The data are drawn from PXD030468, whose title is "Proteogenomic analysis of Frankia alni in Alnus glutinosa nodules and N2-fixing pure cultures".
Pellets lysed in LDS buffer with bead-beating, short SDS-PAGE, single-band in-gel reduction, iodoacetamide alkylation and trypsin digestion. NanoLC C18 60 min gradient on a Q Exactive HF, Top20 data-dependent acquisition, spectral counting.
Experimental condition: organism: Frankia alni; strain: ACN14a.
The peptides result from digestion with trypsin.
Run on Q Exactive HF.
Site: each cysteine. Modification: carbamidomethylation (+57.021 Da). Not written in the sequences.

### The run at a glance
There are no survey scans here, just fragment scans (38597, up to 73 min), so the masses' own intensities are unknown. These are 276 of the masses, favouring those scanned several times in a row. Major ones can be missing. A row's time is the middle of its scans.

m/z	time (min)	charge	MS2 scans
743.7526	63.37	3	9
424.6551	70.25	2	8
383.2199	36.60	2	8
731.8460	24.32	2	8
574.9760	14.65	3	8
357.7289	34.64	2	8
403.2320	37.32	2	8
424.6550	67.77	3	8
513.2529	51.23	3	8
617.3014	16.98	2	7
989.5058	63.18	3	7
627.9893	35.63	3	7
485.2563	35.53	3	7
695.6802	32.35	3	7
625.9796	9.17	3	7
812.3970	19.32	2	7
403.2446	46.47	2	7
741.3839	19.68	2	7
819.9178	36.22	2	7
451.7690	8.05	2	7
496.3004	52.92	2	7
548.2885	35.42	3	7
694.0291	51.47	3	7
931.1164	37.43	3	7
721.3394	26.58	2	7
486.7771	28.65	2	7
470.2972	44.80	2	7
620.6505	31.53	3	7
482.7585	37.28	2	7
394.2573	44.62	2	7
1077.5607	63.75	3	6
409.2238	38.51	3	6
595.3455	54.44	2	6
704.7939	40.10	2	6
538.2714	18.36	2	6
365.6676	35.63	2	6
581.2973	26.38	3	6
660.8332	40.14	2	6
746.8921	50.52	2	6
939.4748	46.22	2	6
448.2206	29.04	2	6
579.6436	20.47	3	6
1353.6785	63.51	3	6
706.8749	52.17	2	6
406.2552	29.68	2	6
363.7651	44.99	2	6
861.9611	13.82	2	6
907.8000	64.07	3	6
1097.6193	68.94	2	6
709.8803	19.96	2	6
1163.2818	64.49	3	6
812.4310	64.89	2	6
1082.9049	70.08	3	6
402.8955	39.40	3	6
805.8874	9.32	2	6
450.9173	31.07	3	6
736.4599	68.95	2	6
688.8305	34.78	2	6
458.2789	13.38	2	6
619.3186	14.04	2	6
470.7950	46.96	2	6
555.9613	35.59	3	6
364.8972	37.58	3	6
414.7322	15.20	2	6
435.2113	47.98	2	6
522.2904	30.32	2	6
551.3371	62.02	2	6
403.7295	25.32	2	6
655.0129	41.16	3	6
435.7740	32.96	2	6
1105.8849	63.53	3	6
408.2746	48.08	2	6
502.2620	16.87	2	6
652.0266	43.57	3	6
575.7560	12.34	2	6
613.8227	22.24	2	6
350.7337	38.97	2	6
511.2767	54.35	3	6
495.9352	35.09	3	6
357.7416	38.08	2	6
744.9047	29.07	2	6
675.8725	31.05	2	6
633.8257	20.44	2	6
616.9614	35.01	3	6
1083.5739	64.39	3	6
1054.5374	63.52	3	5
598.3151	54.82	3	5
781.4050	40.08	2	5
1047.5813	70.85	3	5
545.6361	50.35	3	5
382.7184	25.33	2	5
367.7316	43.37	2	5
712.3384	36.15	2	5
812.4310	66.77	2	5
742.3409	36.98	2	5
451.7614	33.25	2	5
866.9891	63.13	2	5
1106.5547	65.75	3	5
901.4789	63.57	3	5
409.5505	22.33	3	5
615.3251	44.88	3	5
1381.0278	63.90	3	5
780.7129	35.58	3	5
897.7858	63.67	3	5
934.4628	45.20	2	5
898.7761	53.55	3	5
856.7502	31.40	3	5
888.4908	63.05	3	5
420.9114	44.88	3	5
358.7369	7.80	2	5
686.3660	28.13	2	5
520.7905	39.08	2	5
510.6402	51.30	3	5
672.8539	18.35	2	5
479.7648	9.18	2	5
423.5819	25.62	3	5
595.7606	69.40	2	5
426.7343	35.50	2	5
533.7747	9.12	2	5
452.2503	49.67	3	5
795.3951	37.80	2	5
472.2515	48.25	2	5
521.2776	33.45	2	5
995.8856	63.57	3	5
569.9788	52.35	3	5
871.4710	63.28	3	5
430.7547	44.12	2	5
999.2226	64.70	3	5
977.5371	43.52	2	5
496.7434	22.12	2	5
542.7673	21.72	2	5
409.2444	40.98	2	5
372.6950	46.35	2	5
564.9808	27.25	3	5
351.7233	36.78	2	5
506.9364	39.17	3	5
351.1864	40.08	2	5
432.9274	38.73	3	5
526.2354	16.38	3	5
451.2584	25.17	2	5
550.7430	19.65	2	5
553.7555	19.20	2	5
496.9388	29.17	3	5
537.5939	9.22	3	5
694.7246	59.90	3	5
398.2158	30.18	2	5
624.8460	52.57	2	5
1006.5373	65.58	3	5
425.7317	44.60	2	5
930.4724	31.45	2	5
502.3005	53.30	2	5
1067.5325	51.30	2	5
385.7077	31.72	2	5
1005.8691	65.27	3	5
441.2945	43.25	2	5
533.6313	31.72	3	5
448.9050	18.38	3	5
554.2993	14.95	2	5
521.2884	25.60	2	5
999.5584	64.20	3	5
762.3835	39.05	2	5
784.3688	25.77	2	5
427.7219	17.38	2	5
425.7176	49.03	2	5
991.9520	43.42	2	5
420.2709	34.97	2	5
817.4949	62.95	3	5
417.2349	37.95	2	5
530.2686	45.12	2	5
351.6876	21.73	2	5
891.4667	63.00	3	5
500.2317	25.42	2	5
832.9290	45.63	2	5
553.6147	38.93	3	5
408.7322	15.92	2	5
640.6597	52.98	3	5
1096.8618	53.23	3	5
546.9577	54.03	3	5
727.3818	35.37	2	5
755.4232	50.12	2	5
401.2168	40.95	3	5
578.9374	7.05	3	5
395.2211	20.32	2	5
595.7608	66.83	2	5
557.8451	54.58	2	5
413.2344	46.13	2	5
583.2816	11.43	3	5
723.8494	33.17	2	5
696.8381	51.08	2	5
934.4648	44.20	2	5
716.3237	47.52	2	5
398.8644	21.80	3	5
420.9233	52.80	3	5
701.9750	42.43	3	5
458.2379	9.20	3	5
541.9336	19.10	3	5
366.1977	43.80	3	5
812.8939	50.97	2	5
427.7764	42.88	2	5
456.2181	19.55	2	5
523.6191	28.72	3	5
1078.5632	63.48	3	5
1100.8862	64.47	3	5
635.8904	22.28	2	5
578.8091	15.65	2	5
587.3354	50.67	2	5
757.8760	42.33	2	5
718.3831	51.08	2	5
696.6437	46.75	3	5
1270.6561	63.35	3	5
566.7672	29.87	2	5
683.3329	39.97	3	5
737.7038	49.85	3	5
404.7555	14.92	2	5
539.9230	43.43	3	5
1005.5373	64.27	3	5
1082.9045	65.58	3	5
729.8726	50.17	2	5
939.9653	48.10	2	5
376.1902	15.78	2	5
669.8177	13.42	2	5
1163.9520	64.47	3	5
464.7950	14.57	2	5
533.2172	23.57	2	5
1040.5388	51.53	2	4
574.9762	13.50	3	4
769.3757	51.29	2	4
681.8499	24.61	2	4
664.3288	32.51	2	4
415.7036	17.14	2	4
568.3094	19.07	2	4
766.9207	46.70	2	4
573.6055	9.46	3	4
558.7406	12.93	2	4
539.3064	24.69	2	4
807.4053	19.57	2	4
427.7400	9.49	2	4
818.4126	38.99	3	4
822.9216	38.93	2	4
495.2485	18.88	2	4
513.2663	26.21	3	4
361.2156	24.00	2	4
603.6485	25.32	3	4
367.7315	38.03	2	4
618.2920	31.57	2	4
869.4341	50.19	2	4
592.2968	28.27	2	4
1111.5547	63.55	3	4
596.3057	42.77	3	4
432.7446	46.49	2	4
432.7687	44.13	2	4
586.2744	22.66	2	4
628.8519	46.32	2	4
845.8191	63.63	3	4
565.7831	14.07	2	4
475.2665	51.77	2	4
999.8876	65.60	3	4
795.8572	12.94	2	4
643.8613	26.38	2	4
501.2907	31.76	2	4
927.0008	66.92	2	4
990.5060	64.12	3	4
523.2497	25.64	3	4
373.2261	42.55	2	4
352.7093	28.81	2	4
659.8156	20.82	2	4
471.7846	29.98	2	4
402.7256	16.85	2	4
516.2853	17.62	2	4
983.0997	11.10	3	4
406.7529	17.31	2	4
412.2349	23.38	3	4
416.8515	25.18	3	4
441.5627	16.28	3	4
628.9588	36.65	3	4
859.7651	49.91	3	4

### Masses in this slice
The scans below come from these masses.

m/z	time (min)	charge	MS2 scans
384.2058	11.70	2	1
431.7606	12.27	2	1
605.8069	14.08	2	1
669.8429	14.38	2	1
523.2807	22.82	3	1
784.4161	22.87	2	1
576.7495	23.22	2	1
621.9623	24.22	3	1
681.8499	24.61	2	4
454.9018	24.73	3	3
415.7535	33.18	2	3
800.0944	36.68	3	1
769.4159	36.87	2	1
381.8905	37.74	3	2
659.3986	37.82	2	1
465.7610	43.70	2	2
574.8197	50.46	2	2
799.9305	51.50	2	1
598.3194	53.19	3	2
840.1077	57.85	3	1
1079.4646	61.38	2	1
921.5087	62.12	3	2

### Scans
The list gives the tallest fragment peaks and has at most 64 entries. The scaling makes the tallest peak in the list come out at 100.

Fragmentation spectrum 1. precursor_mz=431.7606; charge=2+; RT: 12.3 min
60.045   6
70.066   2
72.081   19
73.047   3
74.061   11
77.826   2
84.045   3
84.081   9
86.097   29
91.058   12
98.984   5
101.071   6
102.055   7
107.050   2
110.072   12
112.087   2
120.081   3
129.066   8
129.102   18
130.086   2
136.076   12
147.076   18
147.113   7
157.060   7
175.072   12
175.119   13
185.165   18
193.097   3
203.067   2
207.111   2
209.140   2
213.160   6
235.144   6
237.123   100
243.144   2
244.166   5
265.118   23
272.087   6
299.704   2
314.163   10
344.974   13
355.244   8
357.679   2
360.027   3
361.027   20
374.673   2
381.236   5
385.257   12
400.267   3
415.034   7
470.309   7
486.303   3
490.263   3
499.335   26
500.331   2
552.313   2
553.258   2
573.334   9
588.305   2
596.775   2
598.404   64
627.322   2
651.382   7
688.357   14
Top candidate: TYVVRPK
ID confidence: 99%
Ion assignments: [(147.11, "y1"), (244.17, "y2"), (400.27, "y3"), (499.34, "y4"), (598.40, "y5"), (299.70, "y5++"), (381.24, "y6++"), (265.12, "b2"), (129.10, "y1-H2O"), (130.09, "y1-NH3"), (74.06, "a1"), (237.12, "a2"), (355.24, "int. VVR"), (70.07, "Imm-P"), (72.08, "Imm-V"), (84.08, "Imm-K-NH3"), (112.09, "Imm-R-NH3"), (136.08, "Imm-Y")]

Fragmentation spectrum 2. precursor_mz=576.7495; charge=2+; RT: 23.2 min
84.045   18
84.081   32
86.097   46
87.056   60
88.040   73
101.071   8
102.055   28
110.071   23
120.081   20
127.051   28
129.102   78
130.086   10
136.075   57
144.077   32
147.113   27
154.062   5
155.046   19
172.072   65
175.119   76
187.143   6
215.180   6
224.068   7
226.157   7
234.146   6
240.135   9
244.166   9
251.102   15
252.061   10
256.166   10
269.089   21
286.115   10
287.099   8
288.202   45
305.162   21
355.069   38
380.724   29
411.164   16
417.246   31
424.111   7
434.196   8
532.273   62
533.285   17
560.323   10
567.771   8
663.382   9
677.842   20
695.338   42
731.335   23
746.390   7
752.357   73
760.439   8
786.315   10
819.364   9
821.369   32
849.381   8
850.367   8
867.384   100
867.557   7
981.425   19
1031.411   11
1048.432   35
Top candidate: NGNDGYDEIR
ID confidence: 99%
Ion assignments: [(175.12, "y1"), (288.20, "y2"), (417.25, "y3"), (532.27, "y4"), (695.34, "y5"), (752.36, "y6"), (867.38, "y7"), (434.20, "y7++"), (981.43, "y8"), (172.07, "b2"), (286.12, "b3"), (849.38, "y7-H2O"), (154.06, "b2-H2O"), (155.05, "b2-NH3"), (269.09, "b3-NH3"), (87.06, "a1"), (144.08, "a2"), (287.10, "int. GND"), (84.05, "Imm-E-H2O"), (86.10, "Imm-L/I"), (88.04, "Imm-D"), (102.06, "Imm-E"), (136.08, "Imm-Y")]

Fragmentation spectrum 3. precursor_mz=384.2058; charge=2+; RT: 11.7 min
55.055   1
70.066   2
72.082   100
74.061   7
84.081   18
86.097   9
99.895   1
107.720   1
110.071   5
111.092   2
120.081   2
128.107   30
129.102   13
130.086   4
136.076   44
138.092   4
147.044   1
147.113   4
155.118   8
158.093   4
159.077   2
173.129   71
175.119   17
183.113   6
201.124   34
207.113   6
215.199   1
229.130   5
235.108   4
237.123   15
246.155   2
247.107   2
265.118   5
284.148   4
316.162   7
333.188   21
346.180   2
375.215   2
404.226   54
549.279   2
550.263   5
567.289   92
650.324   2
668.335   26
Top candidate: VTYASAR
ID confidence: 95%
Ion assignments: [(175.12, "y1"), (246.16, "y2"), (333.19, "y3"), (404.23, "y4"), (567.29, "y5"), (284.15, "y5++"), (668.34, "y6"), (201.12, "b2"), (158.09, "y1-NH3"), (229.13, "y2-NH3"), (316.16, "y3-NH3"), (549.28, "y5-H2O"), (550.26, "y5-NH3"), (650.32, "y6-H2O"), (183.11, "b2-H2O"), (346.18, "b3-H2O"), (173.13, "a2"), (159.08, "int. AS"), (207.11, "int. YA-CO"), (235.11, "int. YA"), (237.12, "int. TY-CO"), (247.11, "int. TY-H2O"), (265.12, "int. TY"), (72.08, "Imm-V"), (74.06, "Imm-T"), (136.08, "Imm-Y")]

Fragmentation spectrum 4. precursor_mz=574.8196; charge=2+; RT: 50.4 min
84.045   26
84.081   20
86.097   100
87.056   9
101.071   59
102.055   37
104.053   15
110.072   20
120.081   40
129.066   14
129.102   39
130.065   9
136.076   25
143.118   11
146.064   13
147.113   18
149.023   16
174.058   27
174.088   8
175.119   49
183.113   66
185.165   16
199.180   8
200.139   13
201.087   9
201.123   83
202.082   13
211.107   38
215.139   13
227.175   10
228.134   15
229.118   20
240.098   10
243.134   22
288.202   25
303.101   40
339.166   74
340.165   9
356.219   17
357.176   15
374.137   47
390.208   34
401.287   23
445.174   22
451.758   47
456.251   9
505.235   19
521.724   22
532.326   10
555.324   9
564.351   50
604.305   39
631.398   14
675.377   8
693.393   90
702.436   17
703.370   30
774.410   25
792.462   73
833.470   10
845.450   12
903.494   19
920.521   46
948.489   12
Top candidate: EVQVEYLLR
ID confidence: 99%
Ion assignments: [(175.12, "y1"), (288.20, "y2"), (401.29, "y3"), (564.35, "y4"), (693.39, "y5"), (792.46, "y6"), (920.52, "y7"), (229.12, "b2"), (357.18, "b3"), (675.38, "y5-H2O"), (903.49, "y7-NH3"), (451.76, "y7-H2O++"), (211.11, "b2-H2O"), (339.17, "b3-H2O"), (102.06, "a1"), (201.12, "a2"), (199.18, "int. LL-CO"), (200.14, "int. VQ-CO"), (227.18, "int. LL"), (228.13, "int. VQ"), (84.05, "Imm-E-H2O"), (86.10, "Imm-L/I"), (101.07, "Imm-Q"), (136.08, "Imm-Y")]
Further peaks fit a co-eluting peptide: NSDMAVMILR, 2+, precursor 575.29. Ions: b2 202.08, y4 532.33, y5 631.40, y6 702.44, y7 833.47

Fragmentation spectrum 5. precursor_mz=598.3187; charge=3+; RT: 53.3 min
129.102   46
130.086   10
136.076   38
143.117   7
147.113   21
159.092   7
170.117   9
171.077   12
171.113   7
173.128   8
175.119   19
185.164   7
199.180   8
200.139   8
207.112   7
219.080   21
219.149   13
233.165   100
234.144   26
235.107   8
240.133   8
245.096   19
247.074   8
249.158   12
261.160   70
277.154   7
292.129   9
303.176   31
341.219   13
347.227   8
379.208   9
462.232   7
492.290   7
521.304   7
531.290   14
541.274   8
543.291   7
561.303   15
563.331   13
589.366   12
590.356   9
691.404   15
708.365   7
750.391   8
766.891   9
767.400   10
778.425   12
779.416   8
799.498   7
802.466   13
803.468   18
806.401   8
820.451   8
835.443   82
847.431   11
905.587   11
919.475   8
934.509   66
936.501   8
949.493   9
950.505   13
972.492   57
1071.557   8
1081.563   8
Top candidate: unassigned

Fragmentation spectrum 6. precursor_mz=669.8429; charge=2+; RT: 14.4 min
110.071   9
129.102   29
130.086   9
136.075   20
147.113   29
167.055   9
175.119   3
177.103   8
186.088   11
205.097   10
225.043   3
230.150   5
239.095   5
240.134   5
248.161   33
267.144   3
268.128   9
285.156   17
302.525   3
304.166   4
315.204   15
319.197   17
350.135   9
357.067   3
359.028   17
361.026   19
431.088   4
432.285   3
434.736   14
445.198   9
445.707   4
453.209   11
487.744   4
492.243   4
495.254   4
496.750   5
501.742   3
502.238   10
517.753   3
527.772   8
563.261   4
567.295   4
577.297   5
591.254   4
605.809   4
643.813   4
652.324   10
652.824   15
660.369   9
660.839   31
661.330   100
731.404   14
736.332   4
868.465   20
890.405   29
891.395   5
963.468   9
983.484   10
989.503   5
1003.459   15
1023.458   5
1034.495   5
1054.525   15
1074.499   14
Top candidate: QGVADHANNLATK
ID confidence: 99%
Ion assignments: [(147.11, "y1"), (248.16, "y2"), (319.20, "y3"), (432.29, "y4"), (660.37, "y6"), (731.40, "y7"), (868.47, "y8"), (434.74, "y8++"), (983.48, "y9"), (492.24, "y9++"), (1054.53, "y10"), (527.77, "y10++"), (577.30, "y11++"), (605.81, "y12++"), (186.09, "b2"), (285.16, "b3"), (129.10, "y1-H2O"), (130.09, "y1-NH3"), (230.15, "y2-H2O"), (267.14, "b3-H2O"), (268.13, "b3-NH3"), (453.21, "b5-H2O"), (591.25, "b6-NH3"), (445.20, "b9-H2O++"), (1003.46, "b10-NH3"), (501.74, "b10-H2O++"), (502.24, "b10-NH3++"), (1074.50, "b11-NH3"), (660.84, "precursor-H2O++"), (661.33, "precursor-NH3++"), (110.07, "Imm-H")]

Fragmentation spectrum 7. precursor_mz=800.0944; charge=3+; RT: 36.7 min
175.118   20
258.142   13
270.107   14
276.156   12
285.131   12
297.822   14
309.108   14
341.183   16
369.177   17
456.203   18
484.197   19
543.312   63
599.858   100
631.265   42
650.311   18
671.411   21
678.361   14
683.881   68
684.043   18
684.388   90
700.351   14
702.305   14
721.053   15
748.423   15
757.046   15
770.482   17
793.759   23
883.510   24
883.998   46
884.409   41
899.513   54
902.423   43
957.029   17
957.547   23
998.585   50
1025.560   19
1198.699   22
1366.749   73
Top candidate: MSQHFASLKPGDVVEVKGPIEK as its M+2 isotope
ID confidence: 90%
Ion assignments: [(276.16, "y2"), (543.31, "y5"), (671.41, "y6"), (770.48, "y7"), (899.51, "y8"), (998.59, "y9"), (1366.75, "y13"), (683.88, "y13++"), (883.51, "y17++"), (957.03, "y18++"), (1025.56, "y19++"), (484.20, "b4"), (631.27, "b5"), (702.31, "b6"), (902.42, "b8"), (650.31, "b12++"), (258.14, "y2-H2O"), (884.41, "b8-H2O"), (456.20, "a4"), (793.76, "precursor-NH3+++"), (270.11, "int. PGD"), (369.18, "int. PGDV"), (684.39, "y13++ iso1")]

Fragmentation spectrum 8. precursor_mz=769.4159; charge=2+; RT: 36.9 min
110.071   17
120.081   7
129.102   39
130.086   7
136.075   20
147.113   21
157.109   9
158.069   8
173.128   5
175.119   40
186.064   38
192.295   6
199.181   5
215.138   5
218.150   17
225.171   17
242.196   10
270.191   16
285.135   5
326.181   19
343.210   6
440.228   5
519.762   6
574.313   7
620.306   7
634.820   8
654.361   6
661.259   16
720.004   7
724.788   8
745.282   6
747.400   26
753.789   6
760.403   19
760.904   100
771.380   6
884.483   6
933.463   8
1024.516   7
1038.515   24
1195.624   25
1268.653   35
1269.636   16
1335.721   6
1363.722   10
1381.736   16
Top candidate: RIPTGELWAGNPAR
ID confidence: 90%
Ion assignments: [(175.12, "y1"), (343.21, "y3"), (771.38, "y7"), (884.48, "y8"), (1268.65, "y12"), (634.82, "y12++"), (1381.74, "y13"), (270.19, "b2"), (654.36, "b6"), (1195.62, "b11"), (1363.72, "b13"), (157.11, "y1-H2O"), (326.18, "y3-NH3"), (440.23, "y4-NH3"), (242.20, "a2"), (1335.72, "a13"), (760.40, "precursor-H2O++"), (760.90, "precursor-NH3++")]

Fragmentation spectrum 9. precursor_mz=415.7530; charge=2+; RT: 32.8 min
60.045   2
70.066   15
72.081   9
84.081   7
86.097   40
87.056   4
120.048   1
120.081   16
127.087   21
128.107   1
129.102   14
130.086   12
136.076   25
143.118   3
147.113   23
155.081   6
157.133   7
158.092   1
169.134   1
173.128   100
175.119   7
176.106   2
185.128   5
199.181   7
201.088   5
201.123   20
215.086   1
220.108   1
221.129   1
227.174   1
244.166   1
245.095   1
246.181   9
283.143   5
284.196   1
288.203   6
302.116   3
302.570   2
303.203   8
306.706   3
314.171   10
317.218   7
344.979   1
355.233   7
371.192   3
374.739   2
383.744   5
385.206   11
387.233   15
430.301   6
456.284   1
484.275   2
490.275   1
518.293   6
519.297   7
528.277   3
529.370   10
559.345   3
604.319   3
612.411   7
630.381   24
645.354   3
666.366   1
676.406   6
Top candidate: SLAEIAVK
ID confidence: 90%
Ion assignments: [(147.11, "y1"), (246.18, "y2"), (317.22, "y3"), (430.30, "y4"), (559.35, "y5"), (630.38, "y6"), (201.12, "b2"), (129.10, "y1-H2O"), (130.09, "y1-NH3"), (60.05, "a1"), (173.13, "a2"), (244.17, "a3"), (157.13, "int. LA-CO"), (185.13, "int. LA"), (201.09, "int. AE"), (284.20, "int. IAV"), (314.17, "int. LAE"), (385.21, "int. AEIA"), (72.08, "Imm-V"), (84.08, "Imm-K-NH3"), (86.10, "Imm-L/I")]

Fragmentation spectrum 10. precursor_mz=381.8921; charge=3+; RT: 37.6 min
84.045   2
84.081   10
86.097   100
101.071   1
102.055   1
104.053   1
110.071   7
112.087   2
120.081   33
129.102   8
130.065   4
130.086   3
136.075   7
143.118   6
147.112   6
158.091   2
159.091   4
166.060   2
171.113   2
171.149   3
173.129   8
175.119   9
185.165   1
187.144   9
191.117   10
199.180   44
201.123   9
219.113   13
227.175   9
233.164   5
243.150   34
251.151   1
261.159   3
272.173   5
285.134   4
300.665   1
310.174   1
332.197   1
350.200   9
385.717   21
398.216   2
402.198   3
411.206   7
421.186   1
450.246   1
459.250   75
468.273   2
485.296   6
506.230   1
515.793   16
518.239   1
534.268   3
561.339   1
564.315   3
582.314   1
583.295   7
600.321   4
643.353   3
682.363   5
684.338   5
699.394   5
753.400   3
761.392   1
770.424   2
Top candidate: LLFAVDGRPR
ID confidence: 99%
Ion assignments: [(175.12, "y1"), (272.17, "y2"), (485.30, "y4"), (243.15, "y4++"), (600.32, "y5"), (300.67, "y5++"), (699.39, "y6"), (350.20, "y6++"), (770.42, "y7"), (385.72, "y7++"), (459.25, "y8++"), (515.79, "y9++"), (227.18, "b2"), (158.09, "y1-NH3"), (468.27, "y4-NH3"), (582.31, "y5-H2O"), (583.30, "y5-NH3"), (682.36, "y6-NH3"), (753.40, "y7-NH3"), (450.25, "y8-H2O++"), (199.18, "a2"), (143.12, "int. AV-CO"), (171.11, "int. AV"), (191.12, "int. FA-CO"), (219.11, "int. FA"), (233.16, "int. LF-CO"), (261.16, "int. LF"), (332.20, "int. LFA"), (86.10, "Imm-L/I"), (112.09, "Imm-R-NH3"), (120.08, "Imm-F")]

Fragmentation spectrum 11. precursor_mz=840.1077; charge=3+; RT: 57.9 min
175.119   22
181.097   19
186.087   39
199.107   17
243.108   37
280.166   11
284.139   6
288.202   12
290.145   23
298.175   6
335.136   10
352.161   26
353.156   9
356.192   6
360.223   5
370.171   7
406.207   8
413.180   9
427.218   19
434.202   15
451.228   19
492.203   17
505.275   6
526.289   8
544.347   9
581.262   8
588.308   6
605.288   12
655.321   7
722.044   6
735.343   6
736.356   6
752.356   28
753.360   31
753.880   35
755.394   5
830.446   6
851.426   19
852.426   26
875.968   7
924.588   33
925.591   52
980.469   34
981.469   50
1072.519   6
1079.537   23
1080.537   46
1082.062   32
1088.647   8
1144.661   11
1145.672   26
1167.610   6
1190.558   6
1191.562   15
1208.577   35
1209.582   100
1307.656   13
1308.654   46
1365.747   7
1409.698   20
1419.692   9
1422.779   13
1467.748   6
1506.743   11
Top candidate: NAGLPWELGLAETHQTLVANDLR
ID confidence: 90%
Ion assignments: [(175.12, "y1"), (288.20, "y2"), (588.31, "y5"), (1467.75, "y13"), (875.97, "y16++"), (1082.06, "y19++"), (186.09, "b2"), (243.11, "b3"), (356.19, "b4")]

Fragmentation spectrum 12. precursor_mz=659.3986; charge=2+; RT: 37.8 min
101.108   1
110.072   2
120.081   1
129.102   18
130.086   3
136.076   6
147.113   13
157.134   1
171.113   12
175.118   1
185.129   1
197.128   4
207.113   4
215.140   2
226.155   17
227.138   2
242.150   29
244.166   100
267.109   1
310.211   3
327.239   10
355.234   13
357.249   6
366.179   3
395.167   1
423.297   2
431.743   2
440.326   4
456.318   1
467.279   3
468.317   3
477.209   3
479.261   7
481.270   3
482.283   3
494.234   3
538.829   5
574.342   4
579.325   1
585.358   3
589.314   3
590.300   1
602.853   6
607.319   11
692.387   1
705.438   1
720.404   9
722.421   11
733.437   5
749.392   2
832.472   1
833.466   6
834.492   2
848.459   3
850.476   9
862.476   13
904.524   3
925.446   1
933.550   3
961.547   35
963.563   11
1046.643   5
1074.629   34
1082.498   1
Top candidate: LGALLQHEVIPK
ID confidence: 98%
Ion assignments: [(147.11, "y1"), (244.17, "y2"), (357.25, "y3"), (456.32, "y4"), (585.36, "y5"), (722.42, "y6"), (850.48, "y7"), (963.56, "y8"), (482.28, "y8++"), (538.83, "y9++"), (574.34, "y10++"), (602.85, "y11++"), (171.11, "b2"), (242.15, "b3"), (355.23, "b4"), (468.32, "b5"), (733.44, "b7"), (862.48, "b8"), (431.74, "b8++"), (961.55, "b9"), (481.27, "b9++"), (1074.63, "b10"), (129.10, "y1-H2O"), (130.09, "y1-NH3"), (226.16, "y2-H2O"), (227.14, "y2-NH3"), (832.47, "y7-H2O"), (327.24, "a4"), (440.33, "a5"), (705.44, "a7"), (933.55, "a9"), (157.13, "int. AL-CO"), (185.13, "int. AL"), (267.11, "int. HE"), (310.21, "int. VIP"), (366.18, "int. HEV"), (395.17, "int. QHE"), (479.26, "int. HEVI"), (494.23, "int. QHEV"), (101.11, "Imm-K"), (110.07, "Imm-H")]

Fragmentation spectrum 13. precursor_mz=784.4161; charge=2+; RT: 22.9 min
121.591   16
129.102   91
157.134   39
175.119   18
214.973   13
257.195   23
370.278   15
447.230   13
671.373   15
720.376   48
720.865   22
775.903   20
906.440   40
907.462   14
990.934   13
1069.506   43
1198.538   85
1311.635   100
Top candidate: KKIEYSMQLNASR
ID confidence: 99%
Ion assignments: [(175.12, "y1"), (447.23, "y4"), (906.44, "y8"), (1069.51, "y9"), (1198.54, "y10"), (1311.64, "y11"), (720.38, "y12++"), (257.20, "b2"), (370.28, "b3"), (775.90, "precursor-NH3++")]

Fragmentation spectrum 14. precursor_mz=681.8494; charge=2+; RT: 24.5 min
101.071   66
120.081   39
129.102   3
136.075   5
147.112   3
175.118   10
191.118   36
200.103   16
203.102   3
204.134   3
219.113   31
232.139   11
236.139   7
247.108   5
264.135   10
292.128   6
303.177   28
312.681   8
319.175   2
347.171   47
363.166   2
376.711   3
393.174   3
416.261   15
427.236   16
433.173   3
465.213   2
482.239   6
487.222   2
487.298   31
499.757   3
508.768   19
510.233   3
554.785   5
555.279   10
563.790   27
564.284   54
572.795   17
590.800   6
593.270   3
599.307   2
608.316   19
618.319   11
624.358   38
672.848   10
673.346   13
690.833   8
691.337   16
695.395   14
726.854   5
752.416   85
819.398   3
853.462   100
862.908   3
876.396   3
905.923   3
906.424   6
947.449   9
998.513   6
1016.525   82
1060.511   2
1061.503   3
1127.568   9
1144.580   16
Top candidate: FAQYTGAHAIAGR
ID confidence: 99%
Ion assignments: [(175.12, "y1"), (232.14, "y2"), (303.18, "y3"), (416.26, "y4"), (487.30, "y5"), (624.36, "y6"), (312.68, "y6++"), (695.40, "y7"), (752.42, "y8"), (376.71, "y8++"), (853.46, "y9"), (427.24, "y9++"), (1016.53, "y10"), (508.77, "y10++"), (1144.58, "y11"), (572.80, "y11++"), (608.32, "y12++"), (219.11, "b2"), (347.17, "b3"), (510.23, "b4"), (876.40, "b8"), (1060.51, "b10"), (998.51, "y10-H2O"), (499.76, "y10-H2O++"), (1127.57, "y11-NH3"), (563.79, "y11-H2O++"), (564.28, "y11-NH3++"), (599.31, "y12-H2O++"), (593.27, "b5-H2O"), (465.21, "b9-H2O++"), (191.12, "a2"), (319.18, "a3"), (482.24, "a4"), (672.85, "precursor-H2O++"), (200.10, "int. AQ"), (264.14, "int. QY-CO"), (292.13, "int. QY"), (363.17, "int. AQY"), (393.17, "int. QYT"), (101.07, "Imm-Q"), (120.08, "Imm-F"), (136.08, "Imm-Y"), (673.35, "precursor-H2O++ iso1")]

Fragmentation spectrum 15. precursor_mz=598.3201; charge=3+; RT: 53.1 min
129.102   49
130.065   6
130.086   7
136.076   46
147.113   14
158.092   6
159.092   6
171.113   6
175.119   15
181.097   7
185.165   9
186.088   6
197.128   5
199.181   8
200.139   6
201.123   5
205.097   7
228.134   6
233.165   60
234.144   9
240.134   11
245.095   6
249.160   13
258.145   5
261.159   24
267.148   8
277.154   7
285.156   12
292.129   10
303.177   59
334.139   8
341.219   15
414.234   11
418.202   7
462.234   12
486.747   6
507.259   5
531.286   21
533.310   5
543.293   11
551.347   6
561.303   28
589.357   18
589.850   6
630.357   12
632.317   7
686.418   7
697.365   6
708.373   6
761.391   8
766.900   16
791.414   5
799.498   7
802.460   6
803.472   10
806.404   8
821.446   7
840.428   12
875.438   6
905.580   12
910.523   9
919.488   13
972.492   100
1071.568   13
Top candidate: unidentified

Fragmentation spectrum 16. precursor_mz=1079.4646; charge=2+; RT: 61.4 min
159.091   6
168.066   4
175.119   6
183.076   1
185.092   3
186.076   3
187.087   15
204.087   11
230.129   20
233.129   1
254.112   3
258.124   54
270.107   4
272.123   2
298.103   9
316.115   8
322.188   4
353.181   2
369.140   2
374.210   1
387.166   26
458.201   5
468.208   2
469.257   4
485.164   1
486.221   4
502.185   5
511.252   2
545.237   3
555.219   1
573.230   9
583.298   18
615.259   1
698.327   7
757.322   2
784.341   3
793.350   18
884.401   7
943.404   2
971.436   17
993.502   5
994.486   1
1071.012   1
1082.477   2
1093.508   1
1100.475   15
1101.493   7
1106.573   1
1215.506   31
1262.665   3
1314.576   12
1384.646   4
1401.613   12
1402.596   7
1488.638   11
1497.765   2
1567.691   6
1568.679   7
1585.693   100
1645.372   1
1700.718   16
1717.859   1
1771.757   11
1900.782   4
Top candidate: AWEADPSSVDESWDNFFR
ID confidence: 99%
Ion assignments: [(175.12, "y1"), (322.19, "y2"), (469.26, "y3"), (583.30, "y4"), (698.33, "y5"), (884.40, "y6"), (971.44, "y7"), (1100.48, "y8"), (1215.51, "y9"), (1314.58, "y10"), (1401.61, "y11"), (1488.64, "y12"), (1585.69, "y13"), (793.35, "y13++"), (1700.72, "y14"), (1771.76, "y15"), (1900.78, "y16"), (258.12, "b2"), (387.17, "b3"), (458.20, "b4"), (573.23, "b5"), (757.32, "b7"), (1082.48, "y8-H2O"), (1567.69, "y13-H2O"), (1568.68, "y13-NH3"), (784.34, "y13-H2O++"), (555.22, "b5-H2O"), (230.13, "a2"), (545.24, "a5"), (185.09, "int. PS"), (254.11, "int. PSS-H2O"), (272.12, "int. PSS"), (298.10, "int. EAD-H2O"), (316.12, "int. EAD"), (486.22, "int. PSSVD"), (615.26, "int. PSSVDE"), (159.09, "Imm-W")]

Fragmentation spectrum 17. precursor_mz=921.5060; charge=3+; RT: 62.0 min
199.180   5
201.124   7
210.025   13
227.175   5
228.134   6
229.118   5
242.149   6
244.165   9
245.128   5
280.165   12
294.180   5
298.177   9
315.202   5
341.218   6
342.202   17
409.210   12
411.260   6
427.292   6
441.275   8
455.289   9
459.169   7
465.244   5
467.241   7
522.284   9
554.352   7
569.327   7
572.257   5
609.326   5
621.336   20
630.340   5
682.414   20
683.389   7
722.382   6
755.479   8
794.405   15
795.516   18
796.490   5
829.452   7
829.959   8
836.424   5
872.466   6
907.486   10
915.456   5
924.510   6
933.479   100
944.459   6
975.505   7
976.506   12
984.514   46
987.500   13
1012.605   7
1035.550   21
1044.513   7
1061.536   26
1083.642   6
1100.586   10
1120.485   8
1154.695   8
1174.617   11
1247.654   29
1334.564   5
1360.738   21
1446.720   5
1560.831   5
Top candidate: unknown
Part of the spectrum fits: NAPSIIFIDEIDSIAPK, 2+, precursor 922.00. Ions: y2 244.17, y3 315.20, y9 987.50, y10 1100.59, y11 1247.65, y12 1360.74

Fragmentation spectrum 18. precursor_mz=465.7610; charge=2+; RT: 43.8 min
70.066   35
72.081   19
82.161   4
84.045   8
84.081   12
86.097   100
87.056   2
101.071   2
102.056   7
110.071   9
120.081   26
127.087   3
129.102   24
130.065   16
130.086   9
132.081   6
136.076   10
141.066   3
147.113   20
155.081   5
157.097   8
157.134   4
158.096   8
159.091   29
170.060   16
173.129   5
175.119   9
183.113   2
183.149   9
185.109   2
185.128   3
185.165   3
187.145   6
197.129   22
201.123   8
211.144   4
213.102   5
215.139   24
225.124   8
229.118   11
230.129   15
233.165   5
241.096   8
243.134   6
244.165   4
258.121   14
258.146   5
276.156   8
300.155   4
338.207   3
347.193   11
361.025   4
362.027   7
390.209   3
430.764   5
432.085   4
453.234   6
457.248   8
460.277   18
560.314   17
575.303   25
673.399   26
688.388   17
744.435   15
Top candidate: WALGLQSR
ID confidence: 98%
Ion assignments: [(175.12, "y1"), (390.21, "y3"), (560.31, "y5"), (673.40, "y6"), (744.44, "y7"), (258.12, "b2"), (230.13, "a2"), (457.25, "precursor-NH3++"), (84.05, "Imm-Q-NH3"), (86.10, "Imm-L/I"), (101.07, "Imm-Q"), (159.09, "Imm-W")]

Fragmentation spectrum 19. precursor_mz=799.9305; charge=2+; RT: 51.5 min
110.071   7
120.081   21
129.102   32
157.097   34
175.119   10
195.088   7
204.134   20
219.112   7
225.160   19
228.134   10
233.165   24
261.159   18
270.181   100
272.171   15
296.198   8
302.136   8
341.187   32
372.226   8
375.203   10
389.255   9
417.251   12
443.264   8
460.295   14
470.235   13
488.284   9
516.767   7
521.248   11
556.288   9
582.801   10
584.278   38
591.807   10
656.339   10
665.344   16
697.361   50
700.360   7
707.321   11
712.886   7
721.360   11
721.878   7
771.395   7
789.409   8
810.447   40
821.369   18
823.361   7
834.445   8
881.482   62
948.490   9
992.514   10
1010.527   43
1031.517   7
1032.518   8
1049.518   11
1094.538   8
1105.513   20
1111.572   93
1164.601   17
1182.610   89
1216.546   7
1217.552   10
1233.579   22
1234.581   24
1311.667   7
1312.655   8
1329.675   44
Top candidate: GVLFATEALLNEHGK
ID confidence: 99%
Ion assignments: [(204.13, "y2"), (341.19, "y3"), (470.24, "y4"), (584.28, "y5"), (697.36, "y6"), (810.45, "y7"), (881.48, "y8"), (1010.53, "y9"), (1111.57, "y10"), (556.29, "y10++"), (1182.61, "y11"), (591.81, "y11++"), (1329.68, "y12"), (665.34, "y12++"), (721.88, "y13++"), (157.10, "b2"), (270.18, "b3"), (417.25, "b4"), (488.28, "b5"), (789.41, "b8"), (992.51, "y9-H2O"), (1094.54, "y10-NH3"), (1164.60, "y11-H2O"), (582.80, "y11-H2O++"), (1311.67, "y12-H2O"), (1312.66, "y12-NH3"), (656.34, "y12-H2O++"), (712.89, "y13-H2O++"), (700.36, "b7-H2O"), (771.40, "b8-H2O"), (129.10, "a2"), (389.26, "a4"), (195.09, "int. HG"), (219.11, "int. FA"), (228.13, "int. LN"), (233.17, "int. LF-CO"), (261.16, "int. LF"), (302.14, "int. ATE"), (110.07, "Imm-H"), (120.08, "Imm-F")]

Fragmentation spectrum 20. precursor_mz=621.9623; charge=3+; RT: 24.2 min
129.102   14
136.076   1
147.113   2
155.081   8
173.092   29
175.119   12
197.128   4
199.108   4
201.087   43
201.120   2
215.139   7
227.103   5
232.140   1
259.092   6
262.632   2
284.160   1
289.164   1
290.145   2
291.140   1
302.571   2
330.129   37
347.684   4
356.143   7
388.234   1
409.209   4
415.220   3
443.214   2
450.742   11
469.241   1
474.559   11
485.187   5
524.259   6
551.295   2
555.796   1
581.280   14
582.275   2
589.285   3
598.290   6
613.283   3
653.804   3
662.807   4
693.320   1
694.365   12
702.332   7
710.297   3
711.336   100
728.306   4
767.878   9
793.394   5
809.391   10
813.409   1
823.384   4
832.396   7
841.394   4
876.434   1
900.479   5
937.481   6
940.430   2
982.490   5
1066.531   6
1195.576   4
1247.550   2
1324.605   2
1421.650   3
Top candidate: AEEIPEEEKN[+0.9840]LGPHDR
ID confidence: 99%
Ion assignments: [(175.12, "y1"), (290.15, "y2"), (524.26, "y4"), (262.63, "y4++"), (581.28, "y5"), (291.14, "y5++"), (694.37, "y6"), (347.68, "y6++"), (809.39, "y7"), (937.48, "y8"), (469.24, "y8++"), (1066.53, "y9"), (1195.58, "y10"), (598.29, "y10++"), (1324.61, "y11"), (662.81, "y11++"), (1421.65, "y12"), (711.34, "y12++"), (767.88, "y13++"), (832.40, "y14++"), (201.09, "b2"), (330.13, "b3"), (443.21, "b4"), (589.29, "y10-H2O++"), (653.80, "y11-H2O++"), (702.33, "y12-H2O++"), (823.38, "y14-H2O++"), (173.09, "a2"), (415.22, "a4"), (155.08, "int. GP"), (199.11, "int. PE-CO"), (227.10, "int. PE"), (259.09, "int. EE"), (356.14, "int. PEE"), (485.19, "int. PEEE"), (613.28, "int. PEEEK"), (728.31, "int. PEEEKN[+0.9840]")]

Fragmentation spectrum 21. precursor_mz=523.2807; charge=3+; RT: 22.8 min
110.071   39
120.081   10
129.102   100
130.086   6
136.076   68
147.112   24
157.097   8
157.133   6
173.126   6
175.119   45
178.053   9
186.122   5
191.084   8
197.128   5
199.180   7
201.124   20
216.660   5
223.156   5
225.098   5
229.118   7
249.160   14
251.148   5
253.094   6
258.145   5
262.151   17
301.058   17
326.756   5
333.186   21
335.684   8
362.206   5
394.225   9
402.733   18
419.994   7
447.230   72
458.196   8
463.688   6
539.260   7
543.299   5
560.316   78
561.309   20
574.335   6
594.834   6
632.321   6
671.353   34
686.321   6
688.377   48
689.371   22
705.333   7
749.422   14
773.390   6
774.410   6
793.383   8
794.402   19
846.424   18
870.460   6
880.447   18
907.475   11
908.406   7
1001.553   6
Top candidate: KKIEYSMQLNASR
ID confidence: 99%
Ion assignments: [(175.12, "y1"), (262.15, "y2"), (333.19, "y3"), (447.23, "y4"), (560.32, "y5"), (688.38, "y6"), (129.10, "b2++"), (749.42, "b6"), (880.45, "b7"), (561.31, "b9++"), (543.30, "y5-NH3"), (671.35, "y6-NH3"), (335.68, "y6-H2O++"), (136.08, "Imm-Y")]

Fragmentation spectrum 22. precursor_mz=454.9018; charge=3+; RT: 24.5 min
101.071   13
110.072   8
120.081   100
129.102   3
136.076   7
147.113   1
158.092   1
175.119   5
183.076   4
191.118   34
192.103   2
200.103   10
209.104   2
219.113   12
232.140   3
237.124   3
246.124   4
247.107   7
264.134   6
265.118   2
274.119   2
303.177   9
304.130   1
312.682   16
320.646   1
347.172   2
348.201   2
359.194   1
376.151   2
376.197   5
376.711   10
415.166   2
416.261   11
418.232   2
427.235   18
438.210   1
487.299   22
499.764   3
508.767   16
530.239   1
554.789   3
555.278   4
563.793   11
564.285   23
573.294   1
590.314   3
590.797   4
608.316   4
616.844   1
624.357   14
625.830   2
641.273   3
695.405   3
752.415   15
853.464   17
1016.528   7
The same neutral mass as scan 14, at another charge and at about the same time. Recurring here: that scan's y6++, y8, y8++, y9, y9++, y10, y10++ and y12++.
Top candidate: FAQYTGAHAIAGR
ID confidence: 99%
Ion assignments: [(175.12, "y1"), (232.14, "y2"), (303.18, "y3"), (416.26, "y4"), (487.30, "y5"), (624.36, "y6"), (312.68, "y6++"), (348.20, "y7++"), (752.42, "y8"), (376.71, "y8++"), (853.46, "y9"), (427.24, "y9++"), (1016.53, "y10"), (508.77, "y10++"), (608.32, "y12++"), (219.11, "b2"), (347.17, "b3"), (158.09, "y1-NH3"), (418.23, "y9-H2O++"), (499.76, "y10-H2O++"), (563.79, "y11-H2O++"), (564.29, "y11-NH3++"), (191.12, "a2"), (200.10, "int. AQ"), (209.10, "int. AH"), (237.12, "int. YT-CO"), (247.11, "int. YT-H2O"), (265.12, "int. YT"), (101.07, "Imm-Q"), (110.07, "Imm-H"), (120.08, "Imm-F"), (136.08, "Imm-Y")]

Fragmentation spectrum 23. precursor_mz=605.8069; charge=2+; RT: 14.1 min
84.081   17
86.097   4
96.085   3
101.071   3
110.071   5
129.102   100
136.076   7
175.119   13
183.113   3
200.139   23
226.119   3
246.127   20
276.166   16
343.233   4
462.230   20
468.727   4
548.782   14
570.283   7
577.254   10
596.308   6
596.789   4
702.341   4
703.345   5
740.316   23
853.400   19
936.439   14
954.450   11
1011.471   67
Top candidate: AKGTLYDGETR
ID confidence: 99%
Ion assignments: [(175.12, "y1"), (276.17, "y2"), (462.23, "y4"), (577.25, "y5"), (740.32, "y6"), (853.40, "y7"), (954.45, "y8"), (1011.47, "y9"), (570.28, "y10++"), (200.14, "b2"), (936.44, "y8-H2O"), (468.73, "y8-H2O++"), (183.11, "b2-NH3"), (84.08, "Imm-K-NH3"), (86.10, "Imm-L/I"), (136.08, "Imm-Y")]

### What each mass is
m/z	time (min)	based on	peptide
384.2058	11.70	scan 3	VTYASAR
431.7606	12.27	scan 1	TYVVRPK
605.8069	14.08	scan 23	AKGTLYDGETR
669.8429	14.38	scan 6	QGVADHANNLATK
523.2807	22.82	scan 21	KKIEYSMQLNASR
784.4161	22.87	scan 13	KKIEYSMQLNASR
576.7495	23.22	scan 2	NGNDGYDEIR
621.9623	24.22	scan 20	AEEIPEEEKN[+0.9840]LGPHDR
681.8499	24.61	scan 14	FAQYTGAHAIAGR
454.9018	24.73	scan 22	FAQYTGAHAIAGR
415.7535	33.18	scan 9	SLAEIAVK
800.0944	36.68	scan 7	MSQHFASLKPGDVVEVKGPIEK as its M+2 isotope
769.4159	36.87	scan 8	RIPTGELWAGNPAR
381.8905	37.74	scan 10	LLFAVDGRPR
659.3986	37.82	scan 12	LGALLQHEVIPK
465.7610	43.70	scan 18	WALGLQSR
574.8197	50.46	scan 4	EVQVEYLLR
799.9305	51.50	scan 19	GVLFATEALLNEHGK
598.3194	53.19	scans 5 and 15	unknown
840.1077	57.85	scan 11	NAGLPWELGLAETHQTLVANDLR
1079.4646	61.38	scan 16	AWEADPSSVDESWDNFFR
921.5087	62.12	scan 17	unknown